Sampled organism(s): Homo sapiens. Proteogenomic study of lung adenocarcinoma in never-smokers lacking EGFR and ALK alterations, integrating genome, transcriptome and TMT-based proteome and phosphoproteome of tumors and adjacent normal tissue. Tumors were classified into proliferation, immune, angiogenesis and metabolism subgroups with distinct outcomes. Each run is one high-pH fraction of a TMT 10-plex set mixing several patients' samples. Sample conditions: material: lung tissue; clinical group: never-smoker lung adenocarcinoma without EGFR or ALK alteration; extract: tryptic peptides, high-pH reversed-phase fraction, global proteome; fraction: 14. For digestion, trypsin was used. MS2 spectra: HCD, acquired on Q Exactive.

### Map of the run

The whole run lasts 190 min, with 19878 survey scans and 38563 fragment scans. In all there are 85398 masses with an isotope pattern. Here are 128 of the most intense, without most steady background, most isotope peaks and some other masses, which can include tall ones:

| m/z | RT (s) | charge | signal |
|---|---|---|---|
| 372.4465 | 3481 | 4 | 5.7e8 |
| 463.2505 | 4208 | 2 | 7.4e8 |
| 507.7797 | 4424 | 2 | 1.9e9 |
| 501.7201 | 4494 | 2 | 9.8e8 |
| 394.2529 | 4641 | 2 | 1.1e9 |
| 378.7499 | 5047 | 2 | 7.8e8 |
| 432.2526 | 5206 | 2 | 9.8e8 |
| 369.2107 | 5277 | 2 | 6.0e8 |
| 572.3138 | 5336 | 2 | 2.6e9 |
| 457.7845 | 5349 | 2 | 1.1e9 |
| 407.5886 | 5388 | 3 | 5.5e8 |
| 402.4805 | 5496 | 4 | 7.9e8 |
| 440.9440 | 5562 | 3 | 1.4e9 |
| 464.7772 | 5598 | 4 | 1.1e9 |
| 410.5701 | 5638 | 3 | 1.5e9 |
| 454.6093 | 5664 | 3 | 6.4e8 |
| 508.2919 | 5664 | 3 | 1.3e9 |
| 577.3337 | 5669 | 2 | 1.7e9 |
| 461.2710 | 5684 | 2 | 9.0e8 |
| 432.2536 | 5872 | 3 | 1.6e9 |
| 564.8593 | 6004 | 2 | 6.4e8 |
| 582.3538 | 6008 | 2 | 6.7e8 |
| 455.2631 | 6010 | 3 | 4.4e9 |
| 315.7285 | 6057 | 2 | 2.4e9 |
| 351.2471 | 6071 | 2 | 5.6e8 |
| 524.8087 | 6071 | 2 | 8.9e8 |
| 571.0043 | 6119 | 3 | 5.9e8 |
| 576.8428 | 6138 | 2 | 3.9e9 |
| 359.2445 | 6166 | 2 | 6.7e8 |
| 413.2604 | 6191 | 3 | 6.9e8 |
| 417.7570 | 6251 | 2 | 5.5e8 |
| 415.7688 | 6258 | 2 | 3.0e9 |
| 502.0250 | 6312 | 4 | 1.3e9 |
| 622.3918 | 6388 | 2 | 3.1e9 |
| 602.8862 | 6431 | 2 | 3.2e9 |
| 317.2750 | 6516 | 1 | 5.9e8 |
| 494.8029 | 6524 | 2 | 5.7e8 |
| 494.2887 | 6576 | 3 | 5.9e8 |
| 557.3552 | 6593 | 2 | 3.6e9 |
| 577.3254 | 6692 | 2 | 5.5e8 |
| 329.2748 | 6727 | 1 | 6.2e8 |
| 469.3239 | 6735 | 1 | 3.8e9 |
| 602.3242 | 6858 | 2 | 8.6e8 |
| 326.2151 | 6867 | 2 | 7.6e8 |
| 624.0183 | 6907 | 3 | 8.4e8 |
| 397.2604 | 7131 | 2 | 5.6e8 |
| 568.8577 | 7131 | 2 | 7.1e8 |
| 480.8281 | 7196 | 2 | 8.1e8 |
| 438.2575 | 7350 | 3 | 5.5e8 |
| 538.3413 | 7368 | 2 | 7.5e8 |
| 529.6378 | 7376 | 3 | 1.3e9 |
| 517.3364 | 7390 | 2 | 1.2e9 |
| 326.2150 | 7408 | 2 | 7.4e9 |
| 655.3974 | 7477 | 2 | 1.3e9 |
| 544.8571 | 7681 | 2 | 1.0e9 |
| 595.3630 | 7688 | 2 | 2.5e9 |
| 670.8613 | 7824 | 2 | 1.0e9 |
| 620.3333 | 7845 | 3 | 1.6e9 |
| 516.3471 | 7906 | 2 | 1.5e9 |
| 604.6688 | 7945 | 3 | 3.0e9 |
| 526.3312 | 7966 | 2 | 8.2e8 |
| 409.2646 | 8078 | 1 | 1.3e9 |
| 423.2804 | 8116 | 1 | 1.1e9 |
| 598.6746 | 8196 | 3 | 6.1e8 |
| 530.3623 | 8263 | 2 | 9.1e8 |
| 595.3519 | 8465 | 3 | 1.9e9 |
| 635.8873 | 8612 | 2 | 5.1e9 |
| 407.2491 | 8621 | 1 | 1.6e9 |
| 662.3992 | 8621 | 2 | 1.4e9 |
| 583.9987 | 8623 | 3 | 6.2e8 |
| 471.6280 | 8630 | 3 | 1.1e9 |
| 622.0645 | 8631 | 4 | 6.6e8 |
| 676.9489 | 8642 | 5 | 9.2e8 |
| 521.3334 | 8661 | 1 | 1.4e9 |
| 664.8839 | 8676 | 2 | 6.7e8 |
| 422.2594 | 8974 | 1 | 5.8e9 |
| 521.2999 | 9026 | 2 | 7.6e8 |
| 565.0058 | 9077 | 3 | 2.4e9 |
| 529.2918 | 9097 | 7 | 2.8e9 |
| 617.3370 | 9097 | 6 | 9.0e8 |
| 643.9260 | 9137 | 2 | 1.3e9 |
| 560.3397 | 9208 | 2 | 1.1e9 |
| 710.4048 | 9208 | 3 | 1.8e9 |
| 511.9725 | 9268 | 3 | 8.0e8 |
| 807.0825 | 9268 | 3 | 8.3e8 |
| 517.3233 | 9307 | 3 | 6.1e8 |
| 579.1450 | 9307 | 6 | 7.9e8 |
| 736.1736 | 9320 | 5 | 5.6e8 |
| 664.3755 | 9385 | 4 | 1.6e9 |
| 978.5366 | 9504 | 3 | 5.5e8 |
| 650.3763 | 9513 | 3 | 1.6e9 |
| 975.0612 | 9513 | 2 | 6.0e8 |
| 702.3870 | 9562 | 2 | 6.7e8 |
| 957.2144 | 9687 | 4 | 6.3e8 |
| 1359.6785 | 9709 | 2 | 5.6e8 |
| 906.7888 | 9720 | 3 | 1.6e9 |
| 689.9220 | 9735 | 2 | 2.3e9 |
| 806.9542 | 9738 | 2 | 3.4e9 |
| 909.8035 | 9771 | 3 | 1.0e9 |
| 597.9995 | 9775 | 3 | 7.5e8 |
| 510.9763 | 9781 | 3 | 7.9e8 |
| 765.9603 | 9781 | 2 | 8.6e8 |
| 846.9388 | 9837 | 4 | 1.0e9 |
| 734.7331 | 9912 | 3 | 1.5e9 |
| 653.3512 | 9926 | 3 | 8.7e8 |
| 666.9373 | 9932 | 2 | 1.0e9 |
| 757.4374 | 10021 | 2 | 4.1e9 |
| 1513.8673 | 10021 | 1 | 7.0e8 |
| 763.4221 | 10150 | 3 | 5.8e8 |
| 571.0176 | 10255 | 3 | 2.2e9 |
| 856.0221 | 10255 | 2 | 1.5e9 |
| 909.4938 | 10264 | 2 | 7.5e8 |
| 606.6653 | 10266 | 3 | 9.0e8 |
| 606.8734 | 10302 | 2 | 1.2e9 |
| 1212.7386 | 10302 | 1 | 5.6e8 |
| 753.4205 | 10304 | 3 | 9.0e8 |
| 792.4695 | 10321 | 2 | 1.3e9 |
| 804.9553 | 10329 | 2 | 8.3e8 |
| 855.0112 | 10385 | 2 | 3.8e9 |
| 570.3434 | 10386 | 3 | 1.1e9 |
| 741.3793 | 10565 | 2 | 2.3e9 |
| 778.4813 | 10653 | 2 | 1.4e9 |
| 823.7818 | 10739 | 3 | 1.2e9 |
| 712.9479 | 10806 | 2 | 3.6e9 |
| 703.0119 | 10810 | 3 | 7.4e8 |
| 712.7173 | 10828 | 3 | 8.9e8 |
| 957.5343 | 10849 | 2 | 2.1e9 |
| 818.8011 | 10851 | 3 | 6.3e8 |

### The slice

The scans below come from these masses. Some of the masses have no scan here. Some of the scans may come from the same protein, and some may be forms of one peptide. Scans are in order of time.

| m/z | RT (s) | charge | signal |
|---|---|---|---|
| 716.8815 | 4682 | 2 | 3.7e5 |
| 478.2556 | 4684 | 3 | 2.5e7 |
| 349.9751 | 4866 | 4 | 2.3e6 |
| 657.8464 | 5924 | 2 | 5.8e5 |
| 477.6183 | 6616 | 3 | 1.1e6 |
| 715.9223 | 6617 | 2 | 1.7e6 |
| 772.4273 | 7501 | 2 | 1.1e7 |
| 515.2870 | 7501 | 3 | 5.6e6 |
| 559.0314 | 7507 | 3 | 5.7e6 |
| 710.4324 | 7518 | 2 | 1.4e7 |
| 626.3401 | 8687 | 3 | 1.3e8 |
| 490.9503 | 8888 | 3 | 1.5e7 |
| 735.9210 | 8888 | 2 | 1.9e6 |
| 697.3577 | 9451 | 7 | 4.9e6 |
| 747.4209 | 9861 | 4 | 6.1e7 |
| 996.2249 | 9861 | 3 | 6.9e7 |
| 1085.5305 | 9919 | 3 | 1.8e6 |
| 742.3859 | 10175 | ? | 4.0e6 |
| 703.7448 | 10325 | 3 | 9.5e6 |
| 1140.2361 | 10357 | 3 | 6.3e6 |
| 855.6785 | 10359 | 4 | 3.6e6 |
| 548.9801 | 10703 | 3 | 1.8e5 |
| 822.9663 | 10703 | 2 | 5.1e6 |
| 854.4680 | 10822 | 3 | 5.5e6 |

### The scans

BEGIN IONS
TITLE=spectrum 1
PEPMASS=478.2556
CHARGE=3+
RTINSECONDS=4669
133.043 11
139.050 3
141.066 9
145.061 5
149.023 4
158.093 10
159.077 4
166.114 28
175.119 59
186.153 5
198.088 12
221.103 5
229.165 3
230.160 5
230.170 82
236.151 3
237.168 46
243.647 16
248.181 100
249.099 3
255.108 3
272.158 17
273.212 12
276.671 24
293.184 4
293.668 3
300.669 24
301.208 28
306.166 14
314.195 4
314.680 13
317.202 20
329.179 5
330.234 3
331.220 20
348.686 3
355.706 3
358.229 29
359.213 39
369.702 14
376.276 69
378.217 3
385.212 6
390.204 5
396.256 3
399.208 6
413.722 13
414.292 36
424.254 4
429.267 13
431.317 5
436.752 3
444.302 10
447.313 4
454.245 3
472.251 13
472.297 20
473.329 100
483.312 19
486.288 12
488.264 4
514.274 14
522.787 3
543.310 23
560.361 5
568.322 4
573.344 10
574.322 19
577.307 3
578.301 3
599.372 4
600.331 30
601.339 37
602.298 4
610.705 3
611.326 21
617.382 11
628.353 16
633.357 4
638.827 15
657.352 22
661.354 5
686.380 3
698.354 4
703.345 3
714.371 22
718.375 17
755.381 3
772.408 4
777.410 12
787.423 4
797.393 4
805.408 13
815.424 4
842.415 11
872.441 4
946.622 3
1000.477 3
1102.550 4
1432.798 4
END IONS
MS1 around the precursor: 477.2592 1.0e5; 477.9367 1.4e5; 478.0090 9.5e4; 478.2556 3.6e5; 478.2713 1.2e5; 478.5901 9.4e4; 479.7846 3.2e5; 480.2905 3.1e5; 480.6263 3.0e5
Rank 1: (+229.16)-ALC(+57.02)SGSPAERR [very high]
What each peak is: 230.17 tag ion | 175.12 y1+ | 414.29 b2+ | 166.11 y2++ | 301.21 b1+ | 611.33 y5-NH3+ | 331.22 y2+ | 574.32 b3+ | 718.38 b5+ | 628.35 y5+ | 306.17 y5-NH3++ | 514.27 y4-NH3+ | 314.68 y5++ | 472.25 parent-H2O+++ | 805.41 b6+ | 777.41 a6+ | 273.21 a1+ | 133.04 immonium C(cam) | 842.42 y8-NH3+ | 158.09 y1-NH3+ | 661.35 b4+ | 314.20 y2-NH3+ | 633.36 a4+ | 772.41 y7+ | 1102.55 b9+ | 698.35 y6-NH3+ | 755.38 y7-NH3+ | 454.25 int PAER
Further peaks fit a co-eluting peptide: (+229.16)-QAGGGGGTGSPK(+229.16), charge 3, m/z 477.94; its peaks: 376.28 y1+ | 429.27 b2+ | 473.33 y2+ | 486.29 b3+ | 543.31 b4+ | 560.36 y3+ | 600.33 b5+ | 617.38 y4+ | 657.35 b6+ | 714.37 b7+ | 815.42 b8+ | 872.44 b9+

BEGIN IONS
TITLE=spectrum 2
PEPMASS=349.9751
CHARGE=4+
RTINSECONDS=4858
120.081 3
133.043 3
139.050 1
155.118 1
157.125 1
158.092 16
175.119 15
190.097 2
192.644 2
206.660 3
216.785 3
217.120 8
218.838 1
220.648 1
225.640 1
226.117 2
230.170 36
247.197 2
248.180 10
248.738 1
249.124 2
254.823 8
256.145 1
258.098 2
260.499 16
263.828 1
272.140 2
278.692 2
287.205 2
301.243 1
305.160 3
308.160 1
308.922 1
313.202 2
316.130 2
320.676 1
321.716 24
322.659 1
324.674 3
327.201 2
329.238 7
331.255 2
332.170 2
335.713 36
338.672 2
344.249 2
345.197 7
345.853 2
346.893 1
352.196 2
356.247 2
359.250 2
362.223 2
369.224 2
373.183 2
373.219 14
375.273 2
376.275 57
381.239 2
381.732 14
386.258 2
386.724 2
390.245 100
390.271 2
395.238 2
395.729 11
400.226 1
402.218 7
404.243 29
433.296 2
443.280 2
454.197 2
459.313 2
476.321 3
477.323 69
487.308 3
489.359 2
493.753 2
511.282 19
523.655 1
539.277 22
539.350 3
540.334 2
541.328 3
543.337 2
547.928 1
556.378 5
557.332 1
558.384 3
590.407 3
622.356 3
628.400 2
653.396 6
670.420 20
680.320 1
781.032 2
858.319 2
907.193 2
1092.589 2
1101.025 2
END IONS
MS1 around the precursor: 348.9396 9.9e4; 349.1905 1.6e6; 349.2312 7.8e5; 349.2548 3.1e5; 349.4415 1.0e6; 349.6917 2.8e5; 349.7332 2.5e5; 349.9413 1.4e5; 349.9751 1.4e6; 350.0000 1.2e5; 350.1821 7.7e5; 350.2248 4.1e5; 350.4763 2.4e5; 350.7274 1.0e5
Rank 1: (+229.16)-RIGNHITK(+229.16) [very high]
What each peak is: 477.32 y2+ | 376.28 y1+ | 230.17 tag ion | 335.71 b4++ | 404.24 b5++ | 670.42 b4+ | 395.73 b5-NH3++ | 653.40 b4-NH3+ | 556.38 b3+ | 590.41 y3+ | 539.35 b3-NH3+ | 459.31 y2-H2O+ | 395.24 b5-H2O++ | 352.20 int HIT | 327.20 b4-NH3++ | 278.69 b3++ | 359.25 y1-NH3+

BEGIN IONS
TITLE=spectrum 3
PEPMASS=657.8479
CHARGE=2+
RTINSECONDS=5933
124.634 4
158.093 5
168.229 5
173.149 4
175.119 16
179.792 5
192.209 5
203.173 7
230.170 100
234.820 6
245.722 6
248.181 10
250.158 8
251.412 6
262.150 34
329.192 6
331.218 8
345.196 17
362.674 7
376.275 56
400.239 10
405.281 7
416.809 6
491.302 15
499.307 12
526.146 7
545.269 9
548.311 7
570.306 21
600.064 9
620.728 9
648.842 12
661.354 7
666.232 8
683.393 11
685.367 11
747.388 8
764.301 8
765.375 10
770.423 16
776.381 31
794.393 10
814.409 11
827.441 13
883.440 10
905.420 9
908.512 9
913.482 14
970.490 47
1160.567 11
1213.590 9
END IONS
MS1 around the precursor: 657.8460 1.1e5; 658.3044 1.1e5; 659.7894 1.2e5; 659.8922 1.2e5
Rank 1: (+229.16)-DGPALSGPQ(+0.98)SR [very high]
What each peak is: 230.17 tag ion | 970.49 y10+ | 262.15 y2+ | 570.31 b4+ | 345.20 b1+ | 770.42 b6+ | 175.12 y1+ | 913.48 y9+ | 827.44 b7+ | 648.84 parent-H2O++ | 683.39 b5+ | 545.27 y5+ | 158.09 y1-NH3+

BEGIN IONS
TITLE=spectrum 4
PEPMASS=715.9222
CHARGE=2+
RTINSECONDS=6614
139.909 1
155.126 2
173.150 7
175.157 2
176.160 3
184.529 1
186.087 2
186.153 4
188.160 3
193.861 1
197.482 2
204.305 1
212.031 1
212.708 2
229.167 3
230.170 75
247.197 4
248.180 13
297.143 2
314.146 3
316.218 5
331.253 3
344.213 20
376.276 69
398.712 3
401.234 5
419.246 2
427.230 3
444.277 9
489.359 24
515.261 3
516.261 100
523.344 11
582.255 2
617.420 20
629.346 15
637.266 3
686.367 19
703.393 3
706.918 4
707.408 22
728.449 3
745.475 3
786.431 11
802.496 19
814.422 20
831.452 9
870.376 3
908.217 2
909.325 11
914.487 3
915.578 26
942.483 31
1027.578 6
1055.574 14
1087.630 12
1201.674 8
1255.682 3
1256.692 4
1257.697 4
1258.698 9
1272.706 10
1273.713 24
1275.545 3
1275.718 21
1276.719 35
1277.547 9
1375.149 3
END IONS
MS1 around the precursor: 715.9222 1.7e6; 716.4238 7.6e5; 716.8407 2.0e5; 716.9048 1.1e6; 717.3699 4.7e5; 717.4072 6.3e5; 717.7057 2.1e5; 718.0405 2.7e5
Rank 1: (+229.16)-NGDIGQQIK(+229.16) [very high]
What each peak is: 516.26 b3+ | 230.17 tag ion | 376.28 y1+ | 942.48 b7+ | 915.58 y6+ | 489.36 y2+ | 707.41 parent-NH3++ | 814.42 b6+ | 617.42 y3+ | 344.21 b1+ | 802.50 y5+ | 686.37 b5+ | 629.35 b4+ | 1055.57 b8+ | 1087.63 y8+ | 786.43 a6+ | 1027.58 a8+ | 316.22 a1+ | 401.23 b2+ | 706.92 parent-H2O++ | 914.49 a7+ | 427.23 int IGQQ | 745.48 y4+ | 728.45 y4-NH3+ | 314.15 int GQQ | 186.09 int GQ

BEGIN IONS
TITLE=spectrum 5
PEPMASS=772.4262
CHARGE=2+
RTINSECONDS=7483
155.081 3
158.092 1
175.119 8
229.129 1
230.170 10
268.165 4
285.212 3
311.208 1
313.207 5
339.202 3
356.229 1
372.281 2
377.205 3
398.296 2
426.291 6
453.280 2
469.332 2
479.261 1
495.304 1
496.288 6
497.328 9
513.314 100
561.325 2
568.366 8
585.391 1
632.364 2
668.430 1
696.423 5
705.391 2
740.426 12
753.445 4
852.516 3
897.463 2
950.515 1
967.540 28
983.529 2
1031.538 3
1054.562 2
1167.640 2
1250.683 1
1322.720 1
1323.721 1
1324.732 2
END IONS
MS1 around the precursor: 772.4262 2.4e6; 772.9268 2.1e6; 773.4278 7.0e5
Rank 1: (+229.16)-M(+15.99)LAAQGVDPGLAR [very high]
What each peak is: 513.31 y5+ | 967.54 b8-CH4SO+ | 740.43 parent-CH4SO++ | 230.17 tag ion | 497.33 b3-CH4SO+ | 175.12 y1+ | 568.37 b4-CH4SO+ | 496.29 y5-NH3+ | 426.29 b2-CH4SO+ | 696.42 b5-CH4SO+ | 753.45 b6-CH4SO+ | 268.17 int PGL | 852.52 b7-CH4SO+ | 339.20 int PGLA | 1031.54 b8+ | 155.08 int PG | 377.21 b1+ | 1167.64 y12+ | 1054.56 y11+ | 983.53 y10+ | 561.33 b3+ | 632.36 b4+ | 158.09 y1-NH3+ | 229.13 y2-NH3+

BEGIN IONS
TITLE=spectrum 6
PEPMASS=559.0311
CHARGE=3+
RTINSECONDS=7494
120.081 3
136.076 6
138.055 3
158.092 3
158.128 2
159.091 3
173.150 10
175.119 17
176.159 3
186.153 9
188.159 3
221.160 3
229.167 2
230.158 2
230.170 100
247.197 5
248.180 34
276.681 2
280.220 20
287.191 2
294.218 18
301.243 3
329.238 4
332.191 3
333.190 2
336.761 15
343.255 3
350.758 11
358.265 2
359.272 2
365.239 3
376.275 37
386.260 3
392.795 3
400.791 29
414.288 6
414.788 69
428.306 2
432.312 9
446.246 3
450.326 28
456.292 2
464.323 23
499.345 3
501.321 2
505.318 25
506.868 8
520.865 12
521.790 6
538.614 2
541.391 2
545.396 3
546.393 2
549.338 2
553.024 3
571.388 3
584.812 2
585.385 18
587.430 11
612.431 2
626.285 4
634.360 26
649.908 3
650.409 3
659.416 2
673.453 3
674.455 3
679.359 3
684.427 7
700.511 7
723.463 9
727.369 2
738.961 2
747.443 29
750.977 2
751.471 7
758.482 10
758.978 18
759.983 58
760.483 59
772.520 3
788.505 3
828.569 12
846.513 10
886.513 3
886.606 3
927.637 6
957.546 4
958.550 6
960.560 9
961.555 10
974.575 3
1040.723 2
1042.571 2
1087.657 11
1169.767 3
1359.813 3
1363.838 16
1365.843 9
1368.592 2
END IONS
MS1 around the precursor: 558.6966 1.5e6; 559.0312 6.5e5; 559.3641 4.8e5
Rank 1: (+229.16)-K(+229.16)IQVLEEK(+229.16) picked at isotope +1 [very high]
What each peak is: 230.17 tag ion | 414.79 b3++ | 376.28 y1+ | 747.44 y4+ | 634.36 y3+ | 505.32 y2+ | 464.32 b4++ | 585.39 b6++ | 294.22 b1++ | 828.57 b3+ | 520.87 b5++ | 350.76 b2++ | 1087.66 y7+ | 587.43 b1+ | 846.51 y5+ | 700.51 b2+ | 927.64 b4+ | 958.55 y6-NH3+ M+1 | 957.55 y6-NH3+ | 650.41 b7++ M+1 | 974.58 y6+ | 553.02 parent-NH3+++ | 1169.77 b6+ | 649.91 b7++ | 358.27 y1-H2O+ | 1040.72 b5+

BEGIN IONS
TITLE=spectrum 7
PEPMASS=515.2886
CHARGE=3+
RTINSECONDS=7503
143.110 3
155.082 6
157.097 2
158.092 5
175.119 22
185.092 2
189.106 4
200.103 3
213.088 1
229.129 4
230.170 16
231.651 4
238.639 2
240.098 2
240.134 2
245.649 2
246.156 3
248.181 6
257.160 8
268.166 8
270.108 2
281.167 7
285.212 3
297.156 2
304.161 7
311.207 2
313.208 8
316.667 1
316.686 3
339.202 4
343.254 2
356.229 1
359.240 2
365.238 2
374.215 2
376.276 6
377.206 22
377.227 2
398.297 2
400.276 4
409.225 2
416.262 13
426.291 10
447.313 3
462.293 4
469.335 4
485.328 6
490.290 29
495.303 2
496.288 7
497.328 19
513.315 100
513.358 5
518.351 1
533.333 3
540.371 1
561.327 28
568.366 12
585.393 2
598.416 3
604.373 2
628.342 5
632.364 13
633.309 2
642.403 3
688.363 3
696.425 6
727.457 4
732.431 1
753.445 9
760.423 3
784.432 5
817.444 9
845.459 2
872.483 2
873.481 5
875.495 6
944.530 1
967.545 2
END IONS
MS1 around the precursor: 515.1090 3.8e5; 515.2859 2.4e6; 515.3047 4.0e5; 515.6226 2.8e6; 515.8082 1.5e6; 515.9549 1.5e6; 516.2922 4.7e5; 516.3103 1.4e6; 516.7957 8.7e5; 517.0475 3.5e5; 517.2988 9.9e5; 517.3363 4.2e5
Same neutral mass as scan 5, at another charge and at about the same time. Shared peaks include that scan's b1+, b3+, b4+, y1+ and y5+.
Rank 1: (+229.16)-M(+15.99)LAAQGVDPGLAR [very high]
What each peak is: 513.32 y5+ | 490.29 b2+ | 561.33 b3+ | 175.12 y1+ | 377.21 b1+ | 497.33 b3-CH4SO+ | 230.17 tag ion | 632.36 b4+ | 416.26 y4+ | 568.37 b4-CH4SO+ | 426.29 b2-CH4SO+ | 753.45 b6-CH4SO+ | 817.44 b6+ | 268.17 int PGL | 257.16 y5++ | 496.29 y5-NH3+ | 155.08 int PG | 696.43 b5-CH4SO+ | 628.34 y6+ | 158.09 y1-NH3+ | 784.43 y8+ | 462.29 a2+ | 339.20 int PGLA | 229.13 y2-NH3+ | 533.33 a3+ | 200.10 int AQ | 760.42 b5+ | 246.16 y2+ | 359.24 y3+ | 270.11 int DPG | 185.09 int DP-CO | 157.10 int GV | 967.55 b8-CH4SO+ | 604.37 a4+ | 732.43 a5+ | 213.09 int DP

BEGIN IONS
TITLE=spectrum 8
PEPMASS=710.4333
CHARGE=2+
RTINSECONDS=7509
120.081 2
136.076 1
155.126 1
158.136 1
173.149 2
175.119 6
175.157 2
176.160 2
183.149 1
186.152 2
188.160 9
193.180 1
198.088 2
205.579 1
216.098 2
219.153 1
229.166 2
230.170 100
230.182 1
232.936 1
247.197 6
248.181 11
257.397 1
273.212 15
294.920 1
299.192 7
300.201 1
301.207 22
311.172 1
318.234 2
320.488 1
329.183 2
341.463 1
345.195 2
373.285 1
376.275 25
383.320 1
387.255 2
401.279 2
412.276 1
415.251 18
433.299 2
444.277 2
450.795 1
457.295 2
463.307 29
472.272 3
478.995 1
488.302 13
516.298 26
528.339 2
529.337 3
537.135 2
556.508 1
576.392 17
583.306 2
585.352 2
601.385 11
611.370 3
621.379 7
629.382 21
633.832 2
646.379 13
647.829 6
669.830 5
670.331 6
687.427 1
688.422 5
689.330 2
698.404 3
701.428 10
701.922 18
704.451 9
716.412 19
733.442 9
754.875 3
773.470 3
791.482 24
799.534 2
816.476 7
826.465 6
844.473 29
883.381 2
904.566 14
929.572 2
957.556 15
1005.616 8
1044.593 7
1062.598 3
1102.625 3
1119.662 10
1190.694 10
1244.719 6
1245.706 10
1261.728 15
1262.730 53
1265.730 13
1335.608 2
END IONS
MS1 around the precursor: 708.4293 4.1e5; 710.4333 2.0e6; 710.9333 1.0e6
Rank 1: (+229.16)-ANTLSQLSK(+229.16) [very high]
What each peak is: 230.17 tag ion | 463.31 y2+ | 844.47 b6+ | 516.30 b3+ | 376.28 y1+ | 791.48 y5+ | 301.21 b1+ | 629.38 b4+ | 716.41 b5+ | 415.25 b2+ | 701.92 parent-NH3++ | 576.39 y3+ | 273.21 a1+ | 957.56 b7+ | 904.57 y6+ | 488.30 a3+ | 601.39 a4+ | 1119.66 y8+ | 701.43 parent-H2O++ | 704.45 y4+ | 1005.62 y7+ | 816.48 a6+ | 1044.59 b8+ | 826.47 b6-H2O+ | 688.42 a5+ | 773.47 y5-H2O+ | 611.37 b4-H2O+ | 1102.63 y8-NH3+ | 698.40 b5-H2O+ | 387.26 a2+ | 216.10 int NT | 329.18 int NTL | 198.09 int NT-H2O | 444.28 y6-NH3++ | 687.43 y4-NH3+ | 311.17 int NTL-H2O

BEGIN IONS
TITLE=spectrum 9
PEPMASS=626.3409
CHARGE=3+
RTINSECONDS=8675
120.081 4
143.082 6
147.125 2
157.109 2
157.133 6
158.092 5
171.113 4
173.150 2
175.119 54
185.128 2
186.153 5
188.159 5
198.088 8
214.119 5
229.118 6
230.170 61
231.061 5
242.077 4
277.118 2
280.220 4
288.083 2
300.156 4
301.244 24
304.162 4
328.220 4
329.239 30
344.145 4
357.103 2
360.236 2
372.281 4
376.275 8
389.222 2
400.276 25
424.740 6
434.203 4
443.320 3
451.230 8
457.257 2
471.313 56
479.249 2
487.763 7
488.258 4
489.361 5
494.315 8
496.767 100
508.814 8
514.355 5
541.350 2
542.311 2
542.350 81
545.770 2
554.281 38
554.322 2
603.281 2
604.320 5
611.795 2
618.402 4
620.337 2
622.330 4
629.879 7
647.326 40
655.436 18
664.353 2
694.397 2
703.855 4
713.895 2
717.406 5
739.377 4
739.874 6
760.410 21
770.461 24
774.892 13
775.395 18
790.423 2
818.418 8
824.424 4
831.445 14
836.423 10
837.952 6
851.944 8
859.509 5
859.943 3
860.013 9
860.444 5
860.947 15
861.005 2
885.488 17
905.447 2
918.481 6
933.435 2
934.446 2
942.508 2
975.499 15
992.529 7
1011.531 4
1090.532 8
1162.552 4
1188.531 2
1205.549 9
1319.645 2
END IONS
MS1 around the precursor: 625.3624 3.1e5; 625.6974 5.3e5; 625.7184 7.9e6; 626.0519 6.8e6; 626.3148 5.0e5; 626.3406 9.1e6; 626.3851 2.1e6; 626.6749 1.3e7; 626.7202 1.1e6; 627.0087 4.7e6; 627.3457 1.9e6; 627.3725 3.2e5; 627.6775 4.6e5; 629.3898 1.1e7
Rank 1: (+229.16)-VAAALDDGSALGRFER [very high]
What each peak is: 496.77 y9++ | 542.35 b4+ | 230.17 tag ion | 471.31 b3+ | 175.12 y1+ | 647.33 y5-NH3+ | 554.28 y10++ | 329.24 b1+ | 400.28 b2+ | 770.46 b6+ | 301.24 a1+ | 760.41 y6-NH3+ | 775.40 y15++ M+1 | 655.44 b5+ | 885.49 b7+ | 975.50 y9-NH3+ | 831.45 y7-NH3+ | 774.89 y15++ | 1205.55 y11-NH3+ | 851.94 b15++ | 1090.53 y10-NH3+ | 451.23 y3+ | 992.53 y9+ | 487.76 y9-H2O++ | 157.13 int AL-CO | 229.12 int LD | 739.87 y14++ M+1 | 143.08 int AA | 424.74 y7++ | 918.48 y8-NH3+ | 158.09 y1-NH3+ | 214.12 int AAA | 231.06 int DD | 514.36 a4+ | 120.08 immonium F | 300.16 int ALD | 344.15 int LDD | 304.16 y2+ | 488.26 y9-NH3++ | 739.38 y14++ | 434.20 y3-NH3+ | 703.86 y13++ | 372.28 a2+ | 1011.53 b9-H2O+ | 171.11 int LG | 443.32 a3+ | 157.11 y1-H2O+ | 942.51 b8+ | 620.34 parent-H2O+++ | 713.90 b13++ | 389.22 y6++ | 288.08 int DDG | 603.28 y11-NH3++ | 185.13 int AL | 277.12 int FE | 611.80 y11++ | 664.35 y5+ | 545.77 y10-NH3++

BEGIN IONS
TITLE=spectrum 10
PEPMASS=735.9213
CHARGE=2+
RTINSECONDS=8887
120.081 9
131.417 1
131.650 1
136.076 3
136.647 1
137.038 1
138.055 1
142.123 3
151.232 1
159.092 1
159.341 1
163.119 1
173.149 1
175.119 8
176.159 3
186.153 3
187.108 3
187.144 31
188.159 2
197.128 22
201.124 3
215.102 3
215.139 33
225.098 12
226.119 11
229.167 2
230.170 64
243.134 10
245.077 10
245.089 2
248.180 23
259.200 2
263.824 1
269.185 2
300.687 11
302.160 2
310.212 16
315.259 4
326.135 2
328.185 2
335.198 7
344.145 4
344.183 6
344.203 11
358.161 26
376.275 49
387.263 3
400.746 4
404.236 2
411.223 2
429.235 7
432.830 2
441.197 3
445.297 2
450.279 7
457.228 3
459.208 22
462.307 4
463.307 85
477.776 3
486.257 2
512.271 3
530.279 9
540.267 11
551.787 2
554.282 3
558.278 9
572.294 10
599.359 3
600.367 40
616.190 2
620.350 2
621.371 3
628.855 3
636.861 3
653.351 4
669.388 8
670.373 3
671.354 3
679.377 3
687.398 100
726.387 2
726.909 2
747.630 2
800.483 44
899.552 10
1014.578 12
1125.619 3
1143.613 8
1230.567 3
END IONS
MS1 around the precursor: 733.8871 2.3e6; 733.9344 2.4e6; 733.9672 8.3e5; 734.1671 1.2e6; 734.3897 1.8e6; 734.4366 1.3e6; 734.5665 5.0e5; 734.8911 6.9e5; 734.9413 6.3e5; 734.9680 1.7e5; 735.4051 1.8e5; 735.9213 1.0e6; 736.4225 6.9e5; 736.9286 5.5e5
Rank 1: ITLEDVISHSK(+229.16) [very high]
What each peak is: 687.40 y4+ | 463.31 y2+ | 230.17 tag ion | 376.28 y1+ | 800.48 y5+ | 600.37 y3+ | 215.14 b2+ | 187.14 a2+ | 358.16 int LED | 197.13 b2-H2O+ | 459.21 int TLED | 310.21 b3-H2O+ | 225.10 int SH | 1014.58 y7+ | 243.13 int LE | 899.55 y6+ | 572.29 b5+ | 245.08 int ED | 1143.61 y8+ | 669.39 y4-H2O+ | 450.28 y6++ | 344.18 int TLE | 400.75 y5++ | 344.15 int EDV | 653.35 b6-H2O+ | 187.11 int DV-CO | 1125.62 y8-H2O+ | 628.86 y9++ | 554.28 b5-H2O+ | 215.10 int DV | 670.37 y4-NH3+ | 671.35 b6+ | 457.23 int LEDV | 201.12 int IS | 679.38 y10++ | 445.30 y2-H2O+ | 326.14 int EDV-H2O | 328.19 int DVI

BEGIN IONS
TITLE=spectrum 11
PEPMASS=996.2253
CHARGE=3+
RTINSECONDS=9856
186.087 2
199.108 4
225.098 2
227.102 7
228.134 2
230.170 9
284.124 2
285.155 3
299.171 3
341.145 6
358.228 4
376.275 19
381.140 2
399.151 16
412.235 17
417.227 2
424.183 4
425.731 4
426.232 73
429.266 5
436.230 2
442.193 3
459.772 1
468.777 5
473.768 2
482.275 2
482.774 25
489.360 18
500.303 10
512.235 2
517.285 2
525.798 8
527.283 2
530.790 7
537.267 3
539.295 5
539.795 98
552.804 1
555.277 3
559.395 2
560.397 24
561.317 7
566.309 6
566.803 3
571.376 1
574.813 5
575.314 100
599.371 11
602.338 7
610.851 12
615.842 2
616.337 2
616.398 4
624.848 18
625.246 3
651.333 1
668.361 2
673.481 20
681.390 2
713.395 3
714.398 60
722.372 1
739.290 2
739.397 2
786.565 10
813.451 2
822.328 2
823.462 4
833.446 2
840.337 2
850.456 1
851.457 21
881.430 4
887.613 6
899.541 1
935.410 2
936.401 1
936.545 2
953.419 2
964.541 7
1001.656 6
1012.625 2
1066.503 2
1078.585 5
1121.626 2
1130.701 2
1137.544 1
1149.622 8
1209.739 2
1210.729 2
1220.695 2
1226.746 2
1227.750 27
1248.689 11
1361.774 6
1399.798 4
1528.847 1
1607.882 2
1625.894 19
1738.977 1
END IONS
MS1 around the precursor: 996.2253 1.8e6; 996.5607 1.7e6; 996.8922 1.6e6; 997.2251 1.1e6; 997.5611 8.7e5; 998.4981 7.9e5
Rank 1: (+229.16)-QAAVDHINAVIPEGDPENTLLALK(+229.16) [very high]
What each peak is: 575.31 b9++ | 539.80 b8++ | 426.23 b6++ | 714.40 b5+ | 1227.75 y9+ | 482.77 b7++ | 560.40 y3+ | 851.46 b6+ | 673.48 y4+ | 1625.89 y13+ | 376.28 y1+ | 624.85 b10++ | 489.36 y2+ | 412.24 b2-NH3+ | 399.15 int PEGD | 1248.69 b10+ | 599.37 b4+ | 786.57 y5+ | 500.30 b3+ | 230.17 tag ion | 1149.62 b9+ | 227.10 int PE | 964.54 b7+ | 530.79 b8-H2O++ | 887.61 y6+ | 341.15 int PEN | 1361.77 b11+ | 566.31 b9-H2O++ | 1001.66 y7+ | 1078.59 b8+ | 429.27 b2+ | 358.23 b1+ | 199.11 int PE-CO | 823.46 a6+ | 1399.80 y11+ | 442.19 int PENT | 566.80 b9-NH3++ | 299.17 int INA | 625.25 int PEGDPE | 285.16 int NAV | 555.28 int PENTL | 284.12 int PEG | 417.23 b6-H2O++ | 833.45 b6-H2O+ | 1220.70 a10+ | 616.34 b10-NH3++ | 1210.73 y9-NH3+ | 813.45 y13++ | 473.77 b7-H2O++ | 228.13 int IN | 668.36 int PENTLL | 186.09 int NA | 1121.63 a9+ | 936.55 a7+ | 1607.88 y13-H2O+ | 1130.70 y8+ | 1209.74 y9-H2O+ | 681.39 b11++ | 615.84 b10-H2O++ | 436.23 int HINA | 1528.85 y12+ | 1738.98 y14+ | 571.38 a4+

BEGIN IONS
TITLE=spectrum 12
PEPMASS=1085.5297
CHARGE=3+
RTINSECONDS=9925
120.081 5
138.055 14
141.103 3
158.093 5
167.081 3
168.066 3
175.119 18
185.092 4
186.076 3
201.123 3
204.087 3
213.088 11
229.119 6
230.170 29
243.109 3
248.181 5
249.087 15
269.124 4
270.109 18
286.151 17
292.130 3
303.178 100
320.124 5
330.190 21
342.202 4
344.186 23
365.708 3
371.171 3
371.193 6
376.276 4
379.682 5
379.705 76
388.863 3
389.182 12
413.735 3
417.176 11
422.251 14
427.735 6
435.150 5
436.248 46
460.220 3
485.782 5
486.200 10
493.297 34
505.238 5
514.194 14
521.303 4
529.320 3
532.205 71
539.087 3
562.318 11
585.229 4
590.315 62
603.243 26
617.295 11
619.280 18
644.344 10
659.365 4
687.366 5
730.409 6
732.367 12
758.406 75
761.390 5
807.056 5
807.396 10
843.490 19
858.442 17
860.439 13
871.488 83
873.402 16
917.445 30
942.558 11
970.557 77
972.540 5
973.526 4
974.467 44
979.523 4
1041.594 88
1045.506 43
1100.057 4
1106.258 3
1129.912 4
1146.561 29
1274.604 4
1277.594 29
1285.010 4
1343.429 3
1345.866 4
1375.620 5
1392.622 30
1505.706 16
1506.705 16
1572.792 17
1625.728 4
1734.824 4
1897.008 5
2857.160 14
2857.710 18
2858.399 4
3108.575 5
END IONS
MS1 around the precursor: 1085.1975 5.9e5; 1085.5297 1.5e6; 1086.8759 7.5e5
Rank 1: (+229.16)-YM(+15.99)NPAIVAPDGFDIIDMTAGGQINSDQR [high]
What each peak is: 303.18 y2+ | 1041.59 b8-CH4SO+ | 871.49 b6-CH4SO+ | 970.56 b7-CH4SO+ | 758.41 b5-CH4SO+ | 532.21 int PDGFD | 590.32 b3-CH4SO+ | 974.47 y9+ | 1045.51 y10+ | 1392.62 y13+ | 917.45 y8+ | 1277.59 y12+ | 1146.56 y11+ | 230.17 tag ion | 619.28 y5+ | 175.12 y1+ | 270.11 int PDG | 1572.79 b13-CH4SO+ | 286.15 y2-NH3+ | 1506.71 y14+ M+1 | 1505.71 y14+ | 732.37 y6+ | 417.18 int PDGF | 505.24 y4+ | 320.12 int DGF | 435.15 int DGFD | 120.08 immonium F | 158.09 y1-NH3+ | 687.37 b4-CH4SO+ | 342.20 int DII | 243.11 int GGQ

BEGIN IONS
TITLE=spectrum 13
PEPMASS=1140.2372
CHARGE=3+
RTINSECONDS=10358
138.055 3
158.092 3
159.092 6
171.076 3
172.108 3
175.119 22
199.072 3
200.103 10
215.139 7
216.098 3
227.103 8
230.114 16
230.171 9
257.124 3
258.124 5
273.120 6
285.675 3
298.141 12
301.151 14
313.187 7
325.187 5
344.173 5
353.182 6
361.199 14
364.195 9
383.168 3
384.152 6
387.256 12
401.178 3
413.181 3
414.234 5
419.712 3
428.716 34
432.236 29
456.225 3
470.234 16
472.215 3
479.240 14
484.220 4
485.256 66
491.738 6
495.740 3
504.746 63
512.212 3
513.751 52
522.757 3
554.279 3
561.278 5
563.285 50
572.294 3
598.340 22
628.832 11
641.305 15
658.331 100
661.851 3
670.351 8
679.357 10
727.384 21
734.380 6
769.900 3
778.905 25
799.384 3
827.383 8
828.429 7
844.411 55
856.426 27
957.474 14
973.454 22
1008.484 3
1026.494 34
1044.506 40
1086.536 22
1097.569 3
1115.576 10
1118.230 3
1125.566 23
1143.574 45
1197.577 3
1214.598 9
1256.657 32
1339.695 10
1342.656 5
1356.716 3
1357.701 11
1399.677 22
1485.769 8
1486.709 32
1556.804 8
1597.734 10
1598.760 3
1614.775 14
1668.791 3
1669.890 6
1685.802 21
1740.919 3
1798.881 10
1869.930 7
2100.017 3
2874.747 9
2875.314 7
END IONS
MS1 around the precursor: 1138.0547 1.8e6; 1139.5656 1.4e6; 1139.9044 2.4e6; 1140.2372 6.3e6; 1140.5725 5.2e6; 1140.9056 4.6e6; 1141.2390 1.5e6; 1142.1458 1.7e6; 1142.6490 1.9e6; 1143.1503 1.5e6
Rank 1: (+229.16)-GM(+15.99)DLEETSVLTQALAQSGQQLEWPEAWR [high]
What each peak is: 658.33 y5+ | 485.26 b3-CH4SO+ | 844.41 y6+ | 1143.57 b9-CH4SO+ | 1044.51 b8-CH4SO+ | 1486.71 y12+ | 1256.66 b10-CH4SO+ | 432.24 y3+ | 856.43 b6-CH4SO+ | 598.34 b4-CH4SO+ | 973.45 y7+ | 175.12 y1+ | 1086.54 y8+ | 1399.68 y11+ | 1685.80 y14+ | 727.38 b5-CH4SO+ | 641.31 y5-NH3+ | 1614.78 y13+ | 957.47 b7-CH4SO+ | 361.20 y2+ | 301.15 int TQA | 298.14 int PEA | 1357.70 b11-CH4SO+ | 1597.73 y13-NH3+ | 1798.88 y15+ | 230.17 tag ion | 1214.60 y9+ | 1556.80 b13-CH4SO+ | 827.38 y6-NH3+ | 1485.77 b12-CH4SO+ | 1869.93 y16+ | 313.19 int QAL | 273.12 int QSG | 1669.89 b14-CH4SO+ | 159.09 immonium W | 414.23 int LTQA | 1342.66 y10+ | 561.28 y4+ | 344.17 y2-NH3+ | 484.22 int WPEA | 1740.92 b15-CH4SO+ | 158.09 y1-NH3+ | 401.18 int QSGQ | 413.18 int EWP | 1668.79 y14-NH3+ | 1197.58 y9-NH3+

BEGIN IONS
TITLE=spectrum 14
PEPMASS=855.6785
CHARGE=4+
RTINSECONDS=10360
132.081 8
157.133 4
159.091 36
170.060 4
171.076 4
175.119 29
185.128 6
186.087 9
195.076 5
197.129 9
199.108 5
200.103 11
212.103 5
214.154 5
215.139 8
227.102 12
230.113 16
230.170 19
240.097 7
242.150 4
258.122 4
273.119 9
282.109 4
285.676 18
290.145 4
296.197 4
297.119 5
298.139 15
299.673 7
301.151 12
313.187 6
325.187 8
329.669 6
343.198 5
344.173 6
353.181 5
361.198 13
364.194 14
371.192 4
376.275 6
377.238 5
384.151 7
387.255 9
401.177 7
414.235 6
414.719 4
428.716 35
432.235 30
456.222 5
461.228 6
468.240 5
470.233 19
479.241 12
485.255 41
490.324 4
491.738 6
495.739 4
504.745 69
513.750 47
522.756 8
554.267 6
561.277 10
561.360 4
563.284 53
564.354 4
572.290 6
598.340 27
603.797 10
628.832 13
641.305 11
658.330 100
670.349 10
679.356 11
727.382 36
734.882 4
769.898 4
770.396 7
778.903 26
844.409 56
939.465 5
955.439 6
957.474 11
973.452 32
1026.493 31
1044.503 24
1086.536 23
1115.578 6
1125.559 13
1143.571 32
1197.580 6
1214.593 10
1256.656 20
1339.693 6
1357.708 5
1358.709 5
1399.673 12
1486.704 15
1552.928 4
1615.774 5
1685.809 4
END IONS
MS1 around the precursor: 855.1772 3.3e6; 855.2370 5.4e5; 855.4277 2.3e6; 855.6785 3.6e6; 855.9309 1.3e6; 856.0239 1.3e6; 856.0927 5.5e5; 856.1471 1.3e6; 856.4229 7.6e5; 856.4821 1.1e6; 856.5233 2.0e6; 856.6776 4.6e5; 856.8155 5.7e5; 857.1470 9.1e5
Rank 1: (+229.16)-GM(+15.99)DLEETSVLTQALAQSGQQLEWPEAWR picked at isotope +1 [high]
What each peak is: 658.33 y5+ | 844.41 y6+ | 485.26 b3-CH4SO+ | 727.38 b5-CH4SO+ | 159.09 immonium W | 1143.57 b9-CH4SO+ | 973.45 y7+ | 432.24 y3+ | 175.12 y1+ | 598.34 b4-CH4SO+ | 1044.50 b8-CH4SO+ | 1086.54 y8+ | 1256.66 b10-CH4SO+ | 230.17 tag ion | 298.14 int PEA | 1486.70 y12+ | 361.20 y2+ | 301.15 int TQA | 1399.67 y11+ | 957.47 b7-CH4SO+ | 641.31 y5-NH3+ | 1214.59 y9+ | 561.28 y4+ | 273.12 int QSG | 325.19 int LTQ-H2O | 401.18 int QSGQ | 414.24 int LTQA | 313.19 int QAL | 344.17 y2-NH3+ | 955.44 y7-H2O+ | 329.67 y5++ | 1358.71 b11-CH4SO+ M+1 | 343.20 int LTQ | 1357.71 b11-CH4SO+ | 353.18 int QLE-H2O | 371.19 int QLE | 1685.81 y14+

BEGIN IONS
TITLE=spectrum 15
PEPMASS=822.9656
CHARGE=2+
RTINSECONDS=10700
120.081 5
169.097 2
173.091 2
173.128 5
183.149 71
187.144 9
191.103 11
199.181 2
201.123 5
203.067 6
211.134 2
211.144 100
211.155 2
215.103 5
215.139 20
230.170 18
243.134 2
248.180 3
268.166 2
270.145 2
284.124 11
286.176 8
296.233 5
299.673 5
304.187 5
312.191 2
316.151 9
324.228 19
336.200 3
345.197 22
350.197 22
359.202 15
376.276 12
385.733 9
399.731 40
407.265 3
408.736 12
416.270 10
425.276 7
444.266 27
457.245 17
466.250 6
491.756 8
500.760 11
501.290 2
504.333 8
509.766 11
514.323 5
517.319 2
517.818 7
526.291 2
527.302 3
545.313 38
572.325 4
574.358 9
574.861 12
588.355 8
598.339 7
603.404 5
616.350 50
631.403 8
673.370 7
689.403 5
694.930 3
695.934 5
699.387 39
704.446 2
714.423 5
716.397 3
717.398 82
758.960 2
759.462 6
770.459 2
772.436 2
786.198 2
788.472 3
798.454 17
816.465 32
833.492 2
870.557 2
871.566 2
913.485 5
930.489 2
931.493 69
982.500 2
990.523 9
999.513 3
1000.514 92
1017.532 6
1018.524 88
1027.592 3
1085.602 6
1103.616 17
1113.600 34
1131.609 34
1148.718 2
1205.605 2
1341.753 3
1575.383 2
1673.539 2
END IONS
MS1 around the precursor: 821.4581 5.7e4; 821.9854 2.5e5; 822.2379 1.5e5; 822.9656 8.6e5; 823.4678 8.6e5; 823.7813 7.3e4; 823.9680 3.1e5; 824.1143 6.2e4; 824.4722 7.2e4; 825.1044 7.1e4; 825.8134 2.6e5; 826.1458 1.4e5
Rank 1: (+229.16)-DVTATVDSLPLITA [very high]
What each peak is: 211.14 int LP | 1000.51 b8-H2O+ | 1018.52 b8+ | 717.40 b5+ | 183.15 int LP-CO | 931.49 b7+ | 616.35 b4+ | 699.39 b5-H2O+ | 545.31 b3+ | 1131.61 b9+ | 1113.60 b9-H2O+ | 816.47 b6+ | 444.27 b2+ | 345.20 b1+ | 215.14 int IT | 324.23 int LPL | 230.17 tag ion | 798.45 b6-H2O+ | 1103.62 a9+ | 191.10 y2+ | 416.27 a2+ | 187.14 int IT-CO | 316.15 int TVD | 588.36 a4+ | 286.18 y3-H2O+ | 598.34 b4-H2O+ | 425.28 int PLIT | 203.07 int DS | 514.32 y5+ | 913.49 b7-H2O+ | 201.12 int VT | 215.10 int VD | 689.40 a5+ | 304.19 y3+ | 173.13 int VT-CO | 788.47 a6+ | 527.30 b3-H2O+ | 1341.75 b11+ | 517.32 a3+ | 173.09 y2-H2O+

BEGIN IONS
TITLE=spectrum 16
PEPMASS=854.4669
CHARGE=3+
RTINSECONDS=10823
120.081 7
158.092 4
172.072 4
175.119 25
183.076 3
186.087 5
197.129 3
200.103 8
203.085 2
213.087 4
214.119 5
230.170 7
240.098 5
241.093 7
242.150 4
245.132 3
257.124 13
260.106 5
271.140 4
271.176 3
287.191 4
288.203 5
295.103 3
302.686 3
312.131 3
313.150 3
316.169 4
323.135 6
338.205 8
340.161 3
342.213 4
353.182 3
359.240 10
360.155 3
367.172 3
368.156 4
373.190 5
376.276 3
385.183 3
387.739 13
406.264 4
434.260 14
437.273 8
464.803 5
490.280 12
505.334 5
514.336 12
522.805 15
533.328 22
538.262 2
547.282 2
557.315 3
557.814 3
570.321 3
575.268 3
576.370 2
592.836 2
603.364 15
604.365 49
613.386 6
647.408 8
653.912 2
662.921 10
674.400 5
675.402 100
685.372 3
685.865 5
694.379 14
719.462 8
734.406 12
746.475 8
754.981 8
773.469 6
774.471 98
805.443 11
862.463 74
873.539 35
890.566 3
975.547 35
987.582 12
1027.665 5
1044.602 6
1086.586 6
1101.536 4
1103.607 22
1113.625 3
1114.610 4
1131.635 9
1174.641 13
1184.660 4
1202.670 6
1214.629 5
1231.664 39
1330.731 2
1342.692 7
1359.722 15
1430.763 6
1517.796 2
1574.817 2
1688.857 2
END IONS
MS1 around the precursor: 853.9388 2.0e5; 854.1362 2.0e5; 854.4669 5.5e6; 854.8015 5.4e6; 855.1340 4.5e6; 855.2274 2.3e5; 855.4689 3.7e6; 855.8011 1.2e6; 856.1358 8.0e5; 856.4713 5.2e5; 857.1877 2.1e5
Rank 1: (+229.16)-GFVAAVVNGSAQGAQIGAMLMAIR [very high]
What each peak is: 675.40 b5+ | 774.47 b6+ | 862.46 y8+ | 604.37 b4+ | 1231.66 y12+ | 873.54 b7+ | 975.55 y9+ | 175.12 y1+ | 533.33 b3+ | 1103.61 y10+ | 603.36 y5+ | 1359.72 y13+ | 434.26 b2+ | 1174.64 y11+ | 257.12 int AQG | 490.28 y4+ | 734.41 y6+ | 987.58 b8+ | 805.44 y7+ | 359.24 y3+ | 1131.64 b10+ | 200.10 int AQ | 746.48 a6+ | 647.41 a5+ | 230.17 tag ion | 1342.69 y13-NH3+ | 120.08 immonium F | 1202.67 b11+ | 1086.59 y10-NH3+ | 1044.60 b9+ | 1430.76 y14+ | 260.11 int GAM | 214.12 int VN | 505.33 a3+ | 1214.63 y12-NH3+ | 373.19 int IGAM | 288.20 y2+ | 186.09 int QG | 172.07 int NG | 287.19 b1+ | 1184.66 b11-H2O+ | 316.17 int AML | 406.26 a2+ | 242.15 int QI | 158.09 y1-NH3+ | 342.21 y3-NH3+ | 1114.61 b10-NH3+ | 271.14 int VNG | 271.18 y2-NH3+ | 245.13 int ML | 385.18 int QGAQ | 1113.63 b10-H2O+ | 1574.82 y16+ | 203.09 int AM | 1517.80 y15+ | 1688.86 y17+ | 1330.73 b12+ | 576.37 a4+

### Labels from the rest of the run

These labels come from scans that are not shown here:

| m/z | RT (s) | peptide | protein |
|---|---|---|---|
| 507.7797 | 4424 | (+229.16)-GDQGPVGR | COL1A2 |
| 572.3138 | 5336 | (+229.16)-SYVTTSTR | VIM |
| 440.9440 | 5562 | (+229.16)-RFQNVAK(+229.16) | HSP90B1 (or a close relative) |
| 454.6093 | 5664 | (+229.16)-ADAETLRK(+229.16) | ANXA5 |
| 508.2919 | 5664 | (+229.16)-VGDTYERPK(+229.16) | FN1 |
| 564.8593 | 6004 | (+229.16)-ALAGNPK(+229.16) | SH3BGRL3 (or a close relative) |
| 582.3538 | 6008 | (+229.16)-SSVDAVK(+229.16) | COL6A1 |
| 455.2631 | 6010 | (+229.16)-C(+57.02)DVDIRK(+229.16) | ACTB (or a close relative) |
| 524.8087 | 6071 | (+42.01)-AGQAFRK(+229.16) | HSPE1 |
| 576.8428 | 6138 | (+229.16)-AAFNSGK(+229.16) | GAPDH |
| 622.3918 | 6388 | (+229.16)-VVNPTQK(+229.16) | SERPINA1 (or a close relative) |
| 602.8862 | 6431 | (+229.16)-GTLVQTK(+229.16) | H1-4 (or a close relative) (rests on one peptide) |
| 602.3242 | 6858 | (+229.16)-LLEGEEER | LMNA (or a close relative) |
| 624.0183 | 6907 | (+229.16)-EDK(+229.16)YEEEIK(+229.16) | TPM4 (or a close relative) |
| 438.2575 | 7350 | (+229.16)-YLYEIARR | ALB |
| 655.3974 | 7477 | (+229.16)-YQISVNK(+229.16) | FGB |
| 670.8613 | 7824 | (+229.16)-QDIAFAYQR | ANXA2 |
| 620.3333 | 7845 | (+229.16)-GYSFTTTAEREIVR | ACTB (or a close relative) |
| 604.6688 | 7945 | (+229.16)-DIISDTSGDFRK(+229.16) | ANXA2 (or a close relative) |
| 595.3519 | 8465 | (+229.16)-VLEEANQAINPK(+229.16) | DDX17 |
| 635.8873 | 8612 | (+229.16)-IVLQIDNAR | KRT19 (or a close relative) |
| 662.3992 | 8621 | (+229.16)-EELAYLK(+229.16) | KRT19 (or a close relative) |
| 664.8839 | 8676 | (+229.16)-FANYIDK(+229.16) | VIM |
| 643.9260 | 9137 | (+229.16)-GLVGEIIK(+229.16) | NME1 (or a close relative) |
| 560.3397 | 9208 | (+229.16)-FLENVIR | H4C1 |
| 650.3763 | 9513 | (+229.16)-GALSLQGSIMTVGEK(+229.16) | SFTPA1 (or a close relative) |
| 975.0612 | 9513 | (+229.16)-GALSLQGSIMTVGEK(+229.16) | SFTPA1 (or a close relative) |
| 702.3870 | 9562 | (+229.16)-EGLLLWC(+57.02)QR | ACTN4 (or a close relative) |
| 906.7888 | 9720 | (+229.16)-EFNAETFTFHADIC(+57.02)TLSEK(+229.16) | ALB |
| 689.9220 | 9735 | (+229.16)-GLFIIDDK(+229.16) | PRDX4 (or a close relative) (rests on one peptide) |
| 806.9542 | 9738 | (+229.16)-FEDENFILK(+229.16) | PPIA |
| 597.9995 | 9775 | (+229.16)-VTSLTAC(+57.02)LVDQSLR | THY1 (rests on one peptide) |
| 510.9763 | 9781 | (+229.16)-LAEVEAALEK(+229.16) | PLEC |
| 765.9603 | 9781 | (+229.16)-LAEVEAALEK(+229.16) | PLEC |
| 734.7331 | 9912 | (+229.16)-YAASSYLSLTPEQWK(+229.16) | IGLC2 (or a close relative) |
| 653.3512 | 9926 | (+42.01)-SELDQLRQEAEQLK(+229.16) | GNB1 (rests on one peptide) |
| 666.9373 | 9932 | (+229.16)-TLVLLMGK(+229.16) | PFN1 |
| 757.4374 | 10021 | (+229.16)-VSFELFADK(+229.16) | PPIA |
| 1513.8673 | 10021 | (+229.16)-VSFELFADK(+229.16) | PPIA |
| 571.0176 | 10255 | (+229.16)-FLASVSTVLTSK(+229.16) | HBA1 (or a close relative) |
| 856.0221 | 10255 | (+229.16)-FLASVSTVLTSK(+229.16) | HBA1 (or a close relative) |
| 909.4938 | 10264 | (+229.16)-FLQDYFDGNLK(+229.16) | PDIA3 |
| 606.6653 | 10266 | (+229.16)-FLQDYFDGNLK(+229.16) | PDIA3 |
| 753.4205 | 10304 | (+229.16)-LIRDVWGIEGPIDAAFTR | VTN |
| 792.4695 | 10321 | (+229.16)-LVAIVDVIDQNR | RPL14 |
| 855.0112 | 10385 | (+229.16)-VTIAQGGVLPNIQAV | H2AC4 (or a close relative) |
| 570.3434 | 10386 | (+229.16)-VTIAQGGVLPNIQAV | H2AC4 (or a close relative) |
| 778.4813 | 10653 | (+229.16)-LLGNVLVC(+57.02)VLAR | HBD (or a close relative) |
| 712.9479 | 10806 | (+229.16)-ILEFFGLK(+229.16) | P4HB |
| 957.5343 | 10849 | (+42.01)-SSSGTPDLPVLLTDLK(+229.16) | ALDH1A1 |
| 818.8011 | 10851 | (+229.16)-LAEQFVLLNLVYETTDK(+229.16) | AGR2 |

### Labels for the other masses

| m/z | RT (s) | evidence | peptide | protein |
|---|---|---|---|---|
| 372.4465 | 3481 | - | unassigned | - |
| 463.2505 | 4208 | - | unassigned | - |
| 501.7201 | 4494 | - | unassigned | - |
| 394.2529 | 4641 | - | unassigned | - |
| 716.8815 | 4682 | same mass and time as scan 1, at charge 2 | (+229.16)-ALC(+57.02)SGSPAERR | TYMP |
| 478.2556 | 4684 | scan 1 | (+229.16)-ALC(+57.02)SGSPAERR | TYMP |
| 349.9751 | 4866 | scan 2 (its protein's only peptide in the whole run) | (+229.16)-RIGNHITK(+229.16) | IDE (rests on one peptide) |
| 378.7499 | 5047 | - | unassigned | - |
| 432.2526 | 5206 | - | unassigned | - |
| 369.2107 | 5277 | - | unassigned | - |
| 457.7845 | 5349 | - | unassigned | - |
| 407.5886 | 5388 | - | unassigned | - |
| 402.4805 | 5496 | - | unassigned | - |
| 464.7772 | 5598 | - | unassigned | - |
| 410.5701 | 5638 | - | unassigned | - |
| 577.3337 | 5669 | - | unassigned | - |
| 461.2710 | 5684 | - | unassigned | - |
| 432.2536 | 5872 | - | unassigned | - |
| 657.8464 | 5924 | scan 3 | (+229.16)-DGPALSGPQ(+0.98)SR | TYMP |
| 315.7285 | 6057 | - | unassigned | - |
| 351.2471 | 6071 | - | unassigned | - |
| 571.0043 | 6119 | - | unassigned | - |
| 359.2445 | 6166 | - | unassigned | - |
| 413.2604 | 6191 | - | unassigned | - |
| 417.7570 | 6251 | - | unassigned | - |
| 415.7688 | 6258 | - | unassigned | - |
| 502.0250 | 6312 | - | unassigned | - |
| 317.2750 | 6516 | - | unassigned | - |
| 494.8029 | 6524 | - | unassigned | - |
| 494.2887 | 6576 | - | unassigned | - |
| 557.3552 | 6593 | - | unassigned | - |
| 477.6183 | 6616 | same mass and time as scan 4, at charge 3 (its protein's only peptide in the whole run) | (+229.16)-NGDIGQQIK(+229.16) | EMILIN2 (rests on one peptide) |
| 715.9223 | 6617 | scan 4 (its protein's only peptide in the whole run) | (+229.16)-NGDIGQQIK(+229.16) | EMILIN2 (rests on one peptide) |
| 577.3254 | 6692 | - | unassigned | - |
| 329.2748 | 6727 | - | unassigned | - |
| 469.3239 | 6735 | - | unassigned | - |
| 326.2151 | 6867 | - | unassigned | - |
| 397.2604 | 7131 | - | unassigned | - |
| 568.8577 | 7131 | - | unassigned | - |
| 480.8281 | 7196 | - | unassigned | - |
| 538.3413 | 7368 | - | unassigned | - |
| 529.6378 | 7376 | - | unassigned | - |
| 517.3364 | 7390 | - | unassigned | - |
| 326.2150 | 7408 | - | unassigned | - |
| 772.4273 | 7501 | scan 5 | (+229.16)-M(+15.99)LAAQGVDPGLAR | TYMP |
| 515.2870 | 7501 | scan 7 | (+229.16)-M(+15.99)LAAQGVDPGLAR | TYMP |
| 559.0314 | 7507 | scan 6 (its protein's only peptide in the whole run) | (+229.16)-K(+229.16)IQVLEEK(+229.16) picked at isotope +1 | EMILIN2 (rests on one peptide) |
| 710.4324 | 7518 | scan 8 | (+229.16)-ANTLSQLSK(+229.16) | IQGAP2 |
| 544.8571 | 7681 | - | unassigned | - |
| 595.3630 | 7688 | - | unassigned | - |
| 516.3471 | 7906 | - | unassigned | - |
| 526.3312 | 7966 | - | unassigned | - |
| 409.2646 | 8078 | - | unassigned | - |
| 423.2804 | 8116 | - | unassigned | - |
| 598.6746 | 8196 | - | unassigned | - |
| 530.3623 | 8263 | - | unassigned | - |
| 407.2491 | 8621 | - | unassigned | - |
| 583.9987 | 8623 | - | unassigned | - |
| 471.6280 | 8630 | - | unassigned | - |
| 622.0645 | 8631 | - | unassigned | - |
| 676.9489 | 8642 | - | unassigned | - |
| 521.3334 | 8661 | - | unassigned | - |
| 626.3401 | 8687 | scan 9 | (+229.16)-VAAALDDGSALGRFER | TYMP |
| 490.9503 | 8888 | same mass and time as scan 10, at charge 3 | ITLEDVISHSK(+229.16) | IQGAP2 |
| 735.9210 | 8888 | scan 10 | ITLEDVISHSK(+229.16) | IQGAP2 |
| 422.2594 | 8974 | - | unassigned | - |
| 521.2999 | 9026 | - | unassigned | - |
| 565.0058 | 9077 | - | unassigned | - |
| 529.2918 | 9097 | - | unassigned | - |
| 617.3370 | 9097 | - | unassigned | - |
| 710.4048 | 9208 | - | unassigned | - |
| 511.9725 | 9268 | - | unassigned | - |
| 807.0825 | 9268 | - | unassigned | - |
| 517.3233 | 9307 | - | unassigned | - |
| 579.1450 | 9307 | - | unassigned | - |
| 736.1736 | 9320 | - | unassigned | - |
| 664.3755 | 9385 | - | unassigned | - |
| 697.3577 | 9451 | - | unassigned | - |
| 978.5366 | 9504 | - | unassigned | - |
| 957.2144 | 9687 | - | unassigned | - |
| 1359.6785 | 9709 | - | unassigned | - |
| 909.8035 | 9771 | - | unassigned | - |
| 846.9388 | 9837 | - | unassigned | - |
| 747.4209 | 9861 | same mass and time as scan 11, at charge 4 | (+229.16)-QAAVDHINAVIPEGDPENTLLALK(+229.16) | IQGAP2 |
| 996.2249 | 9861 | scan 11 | (+229.16)-QAAVDHINAVIPEGDPENTLLALK(+229.16) | IQGAP2 |
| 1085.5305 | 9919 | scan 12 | (+229.16)-YM(+15.99)NPAIVAPDGFDIIDMTAGGQINSDQR | IQGAP2 |
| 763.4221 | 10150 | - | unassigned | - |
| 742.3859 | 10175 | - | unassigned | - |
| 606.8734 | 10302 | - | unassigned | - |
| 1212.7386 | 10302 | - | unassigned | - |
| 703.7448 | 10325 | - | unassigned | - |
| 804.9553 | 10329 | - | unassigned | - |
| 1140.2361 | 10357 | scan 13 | (+229.16)-GM(+15.99)DLEETSVLTQALAQSGQQLEWPEAWR | TYMP |
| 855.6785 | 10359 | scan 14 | (+229.16)-GM(+15.99)DLEETSVLTQALAQSGQQLEWPEAWR picked at isotope +1 | TYMP |
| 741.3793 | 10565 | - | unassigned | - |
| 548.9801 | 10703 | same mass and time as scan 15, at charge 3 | (+229.16)-DVTATVDSLPLITA | TYMP |
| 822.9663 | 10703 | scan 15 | (+229.16)-DVTATVDSLPLITA | TYMP |
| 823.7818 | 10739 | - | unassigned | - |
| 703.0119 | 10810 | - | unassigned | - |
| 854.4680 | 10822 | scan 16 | (+229.16)-GFVAAVVNGSAQGAQIGAMLMAIR | TYMP |
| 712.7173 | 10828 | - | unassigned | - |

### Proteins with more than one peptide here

- Scans 1, 3, 5, 7, 9, 13, 14, 15 and 16: 7 peptides of Thymidine phosphorylase (TYMP, P19971). These scans cover residues 56-79, 82-109, 203-216, 330-369 and 443-453 of its 482 residues.
- Scans 4 and 6: 2 peptides of EMILIN-2 (EMILIN2, Q9BXX0). These scans cover residues 183-190 and 402-410 of its 1053 residues.
- Scans 8, 10, 11 and 12: 4 peptides of Ras GTPase-activating-like protein IQGAP2 (IQGAP2, Q13576). These scans cover residues 304-327, 840-850, 1108-1135 and 1267-1275 of its 1575 residues.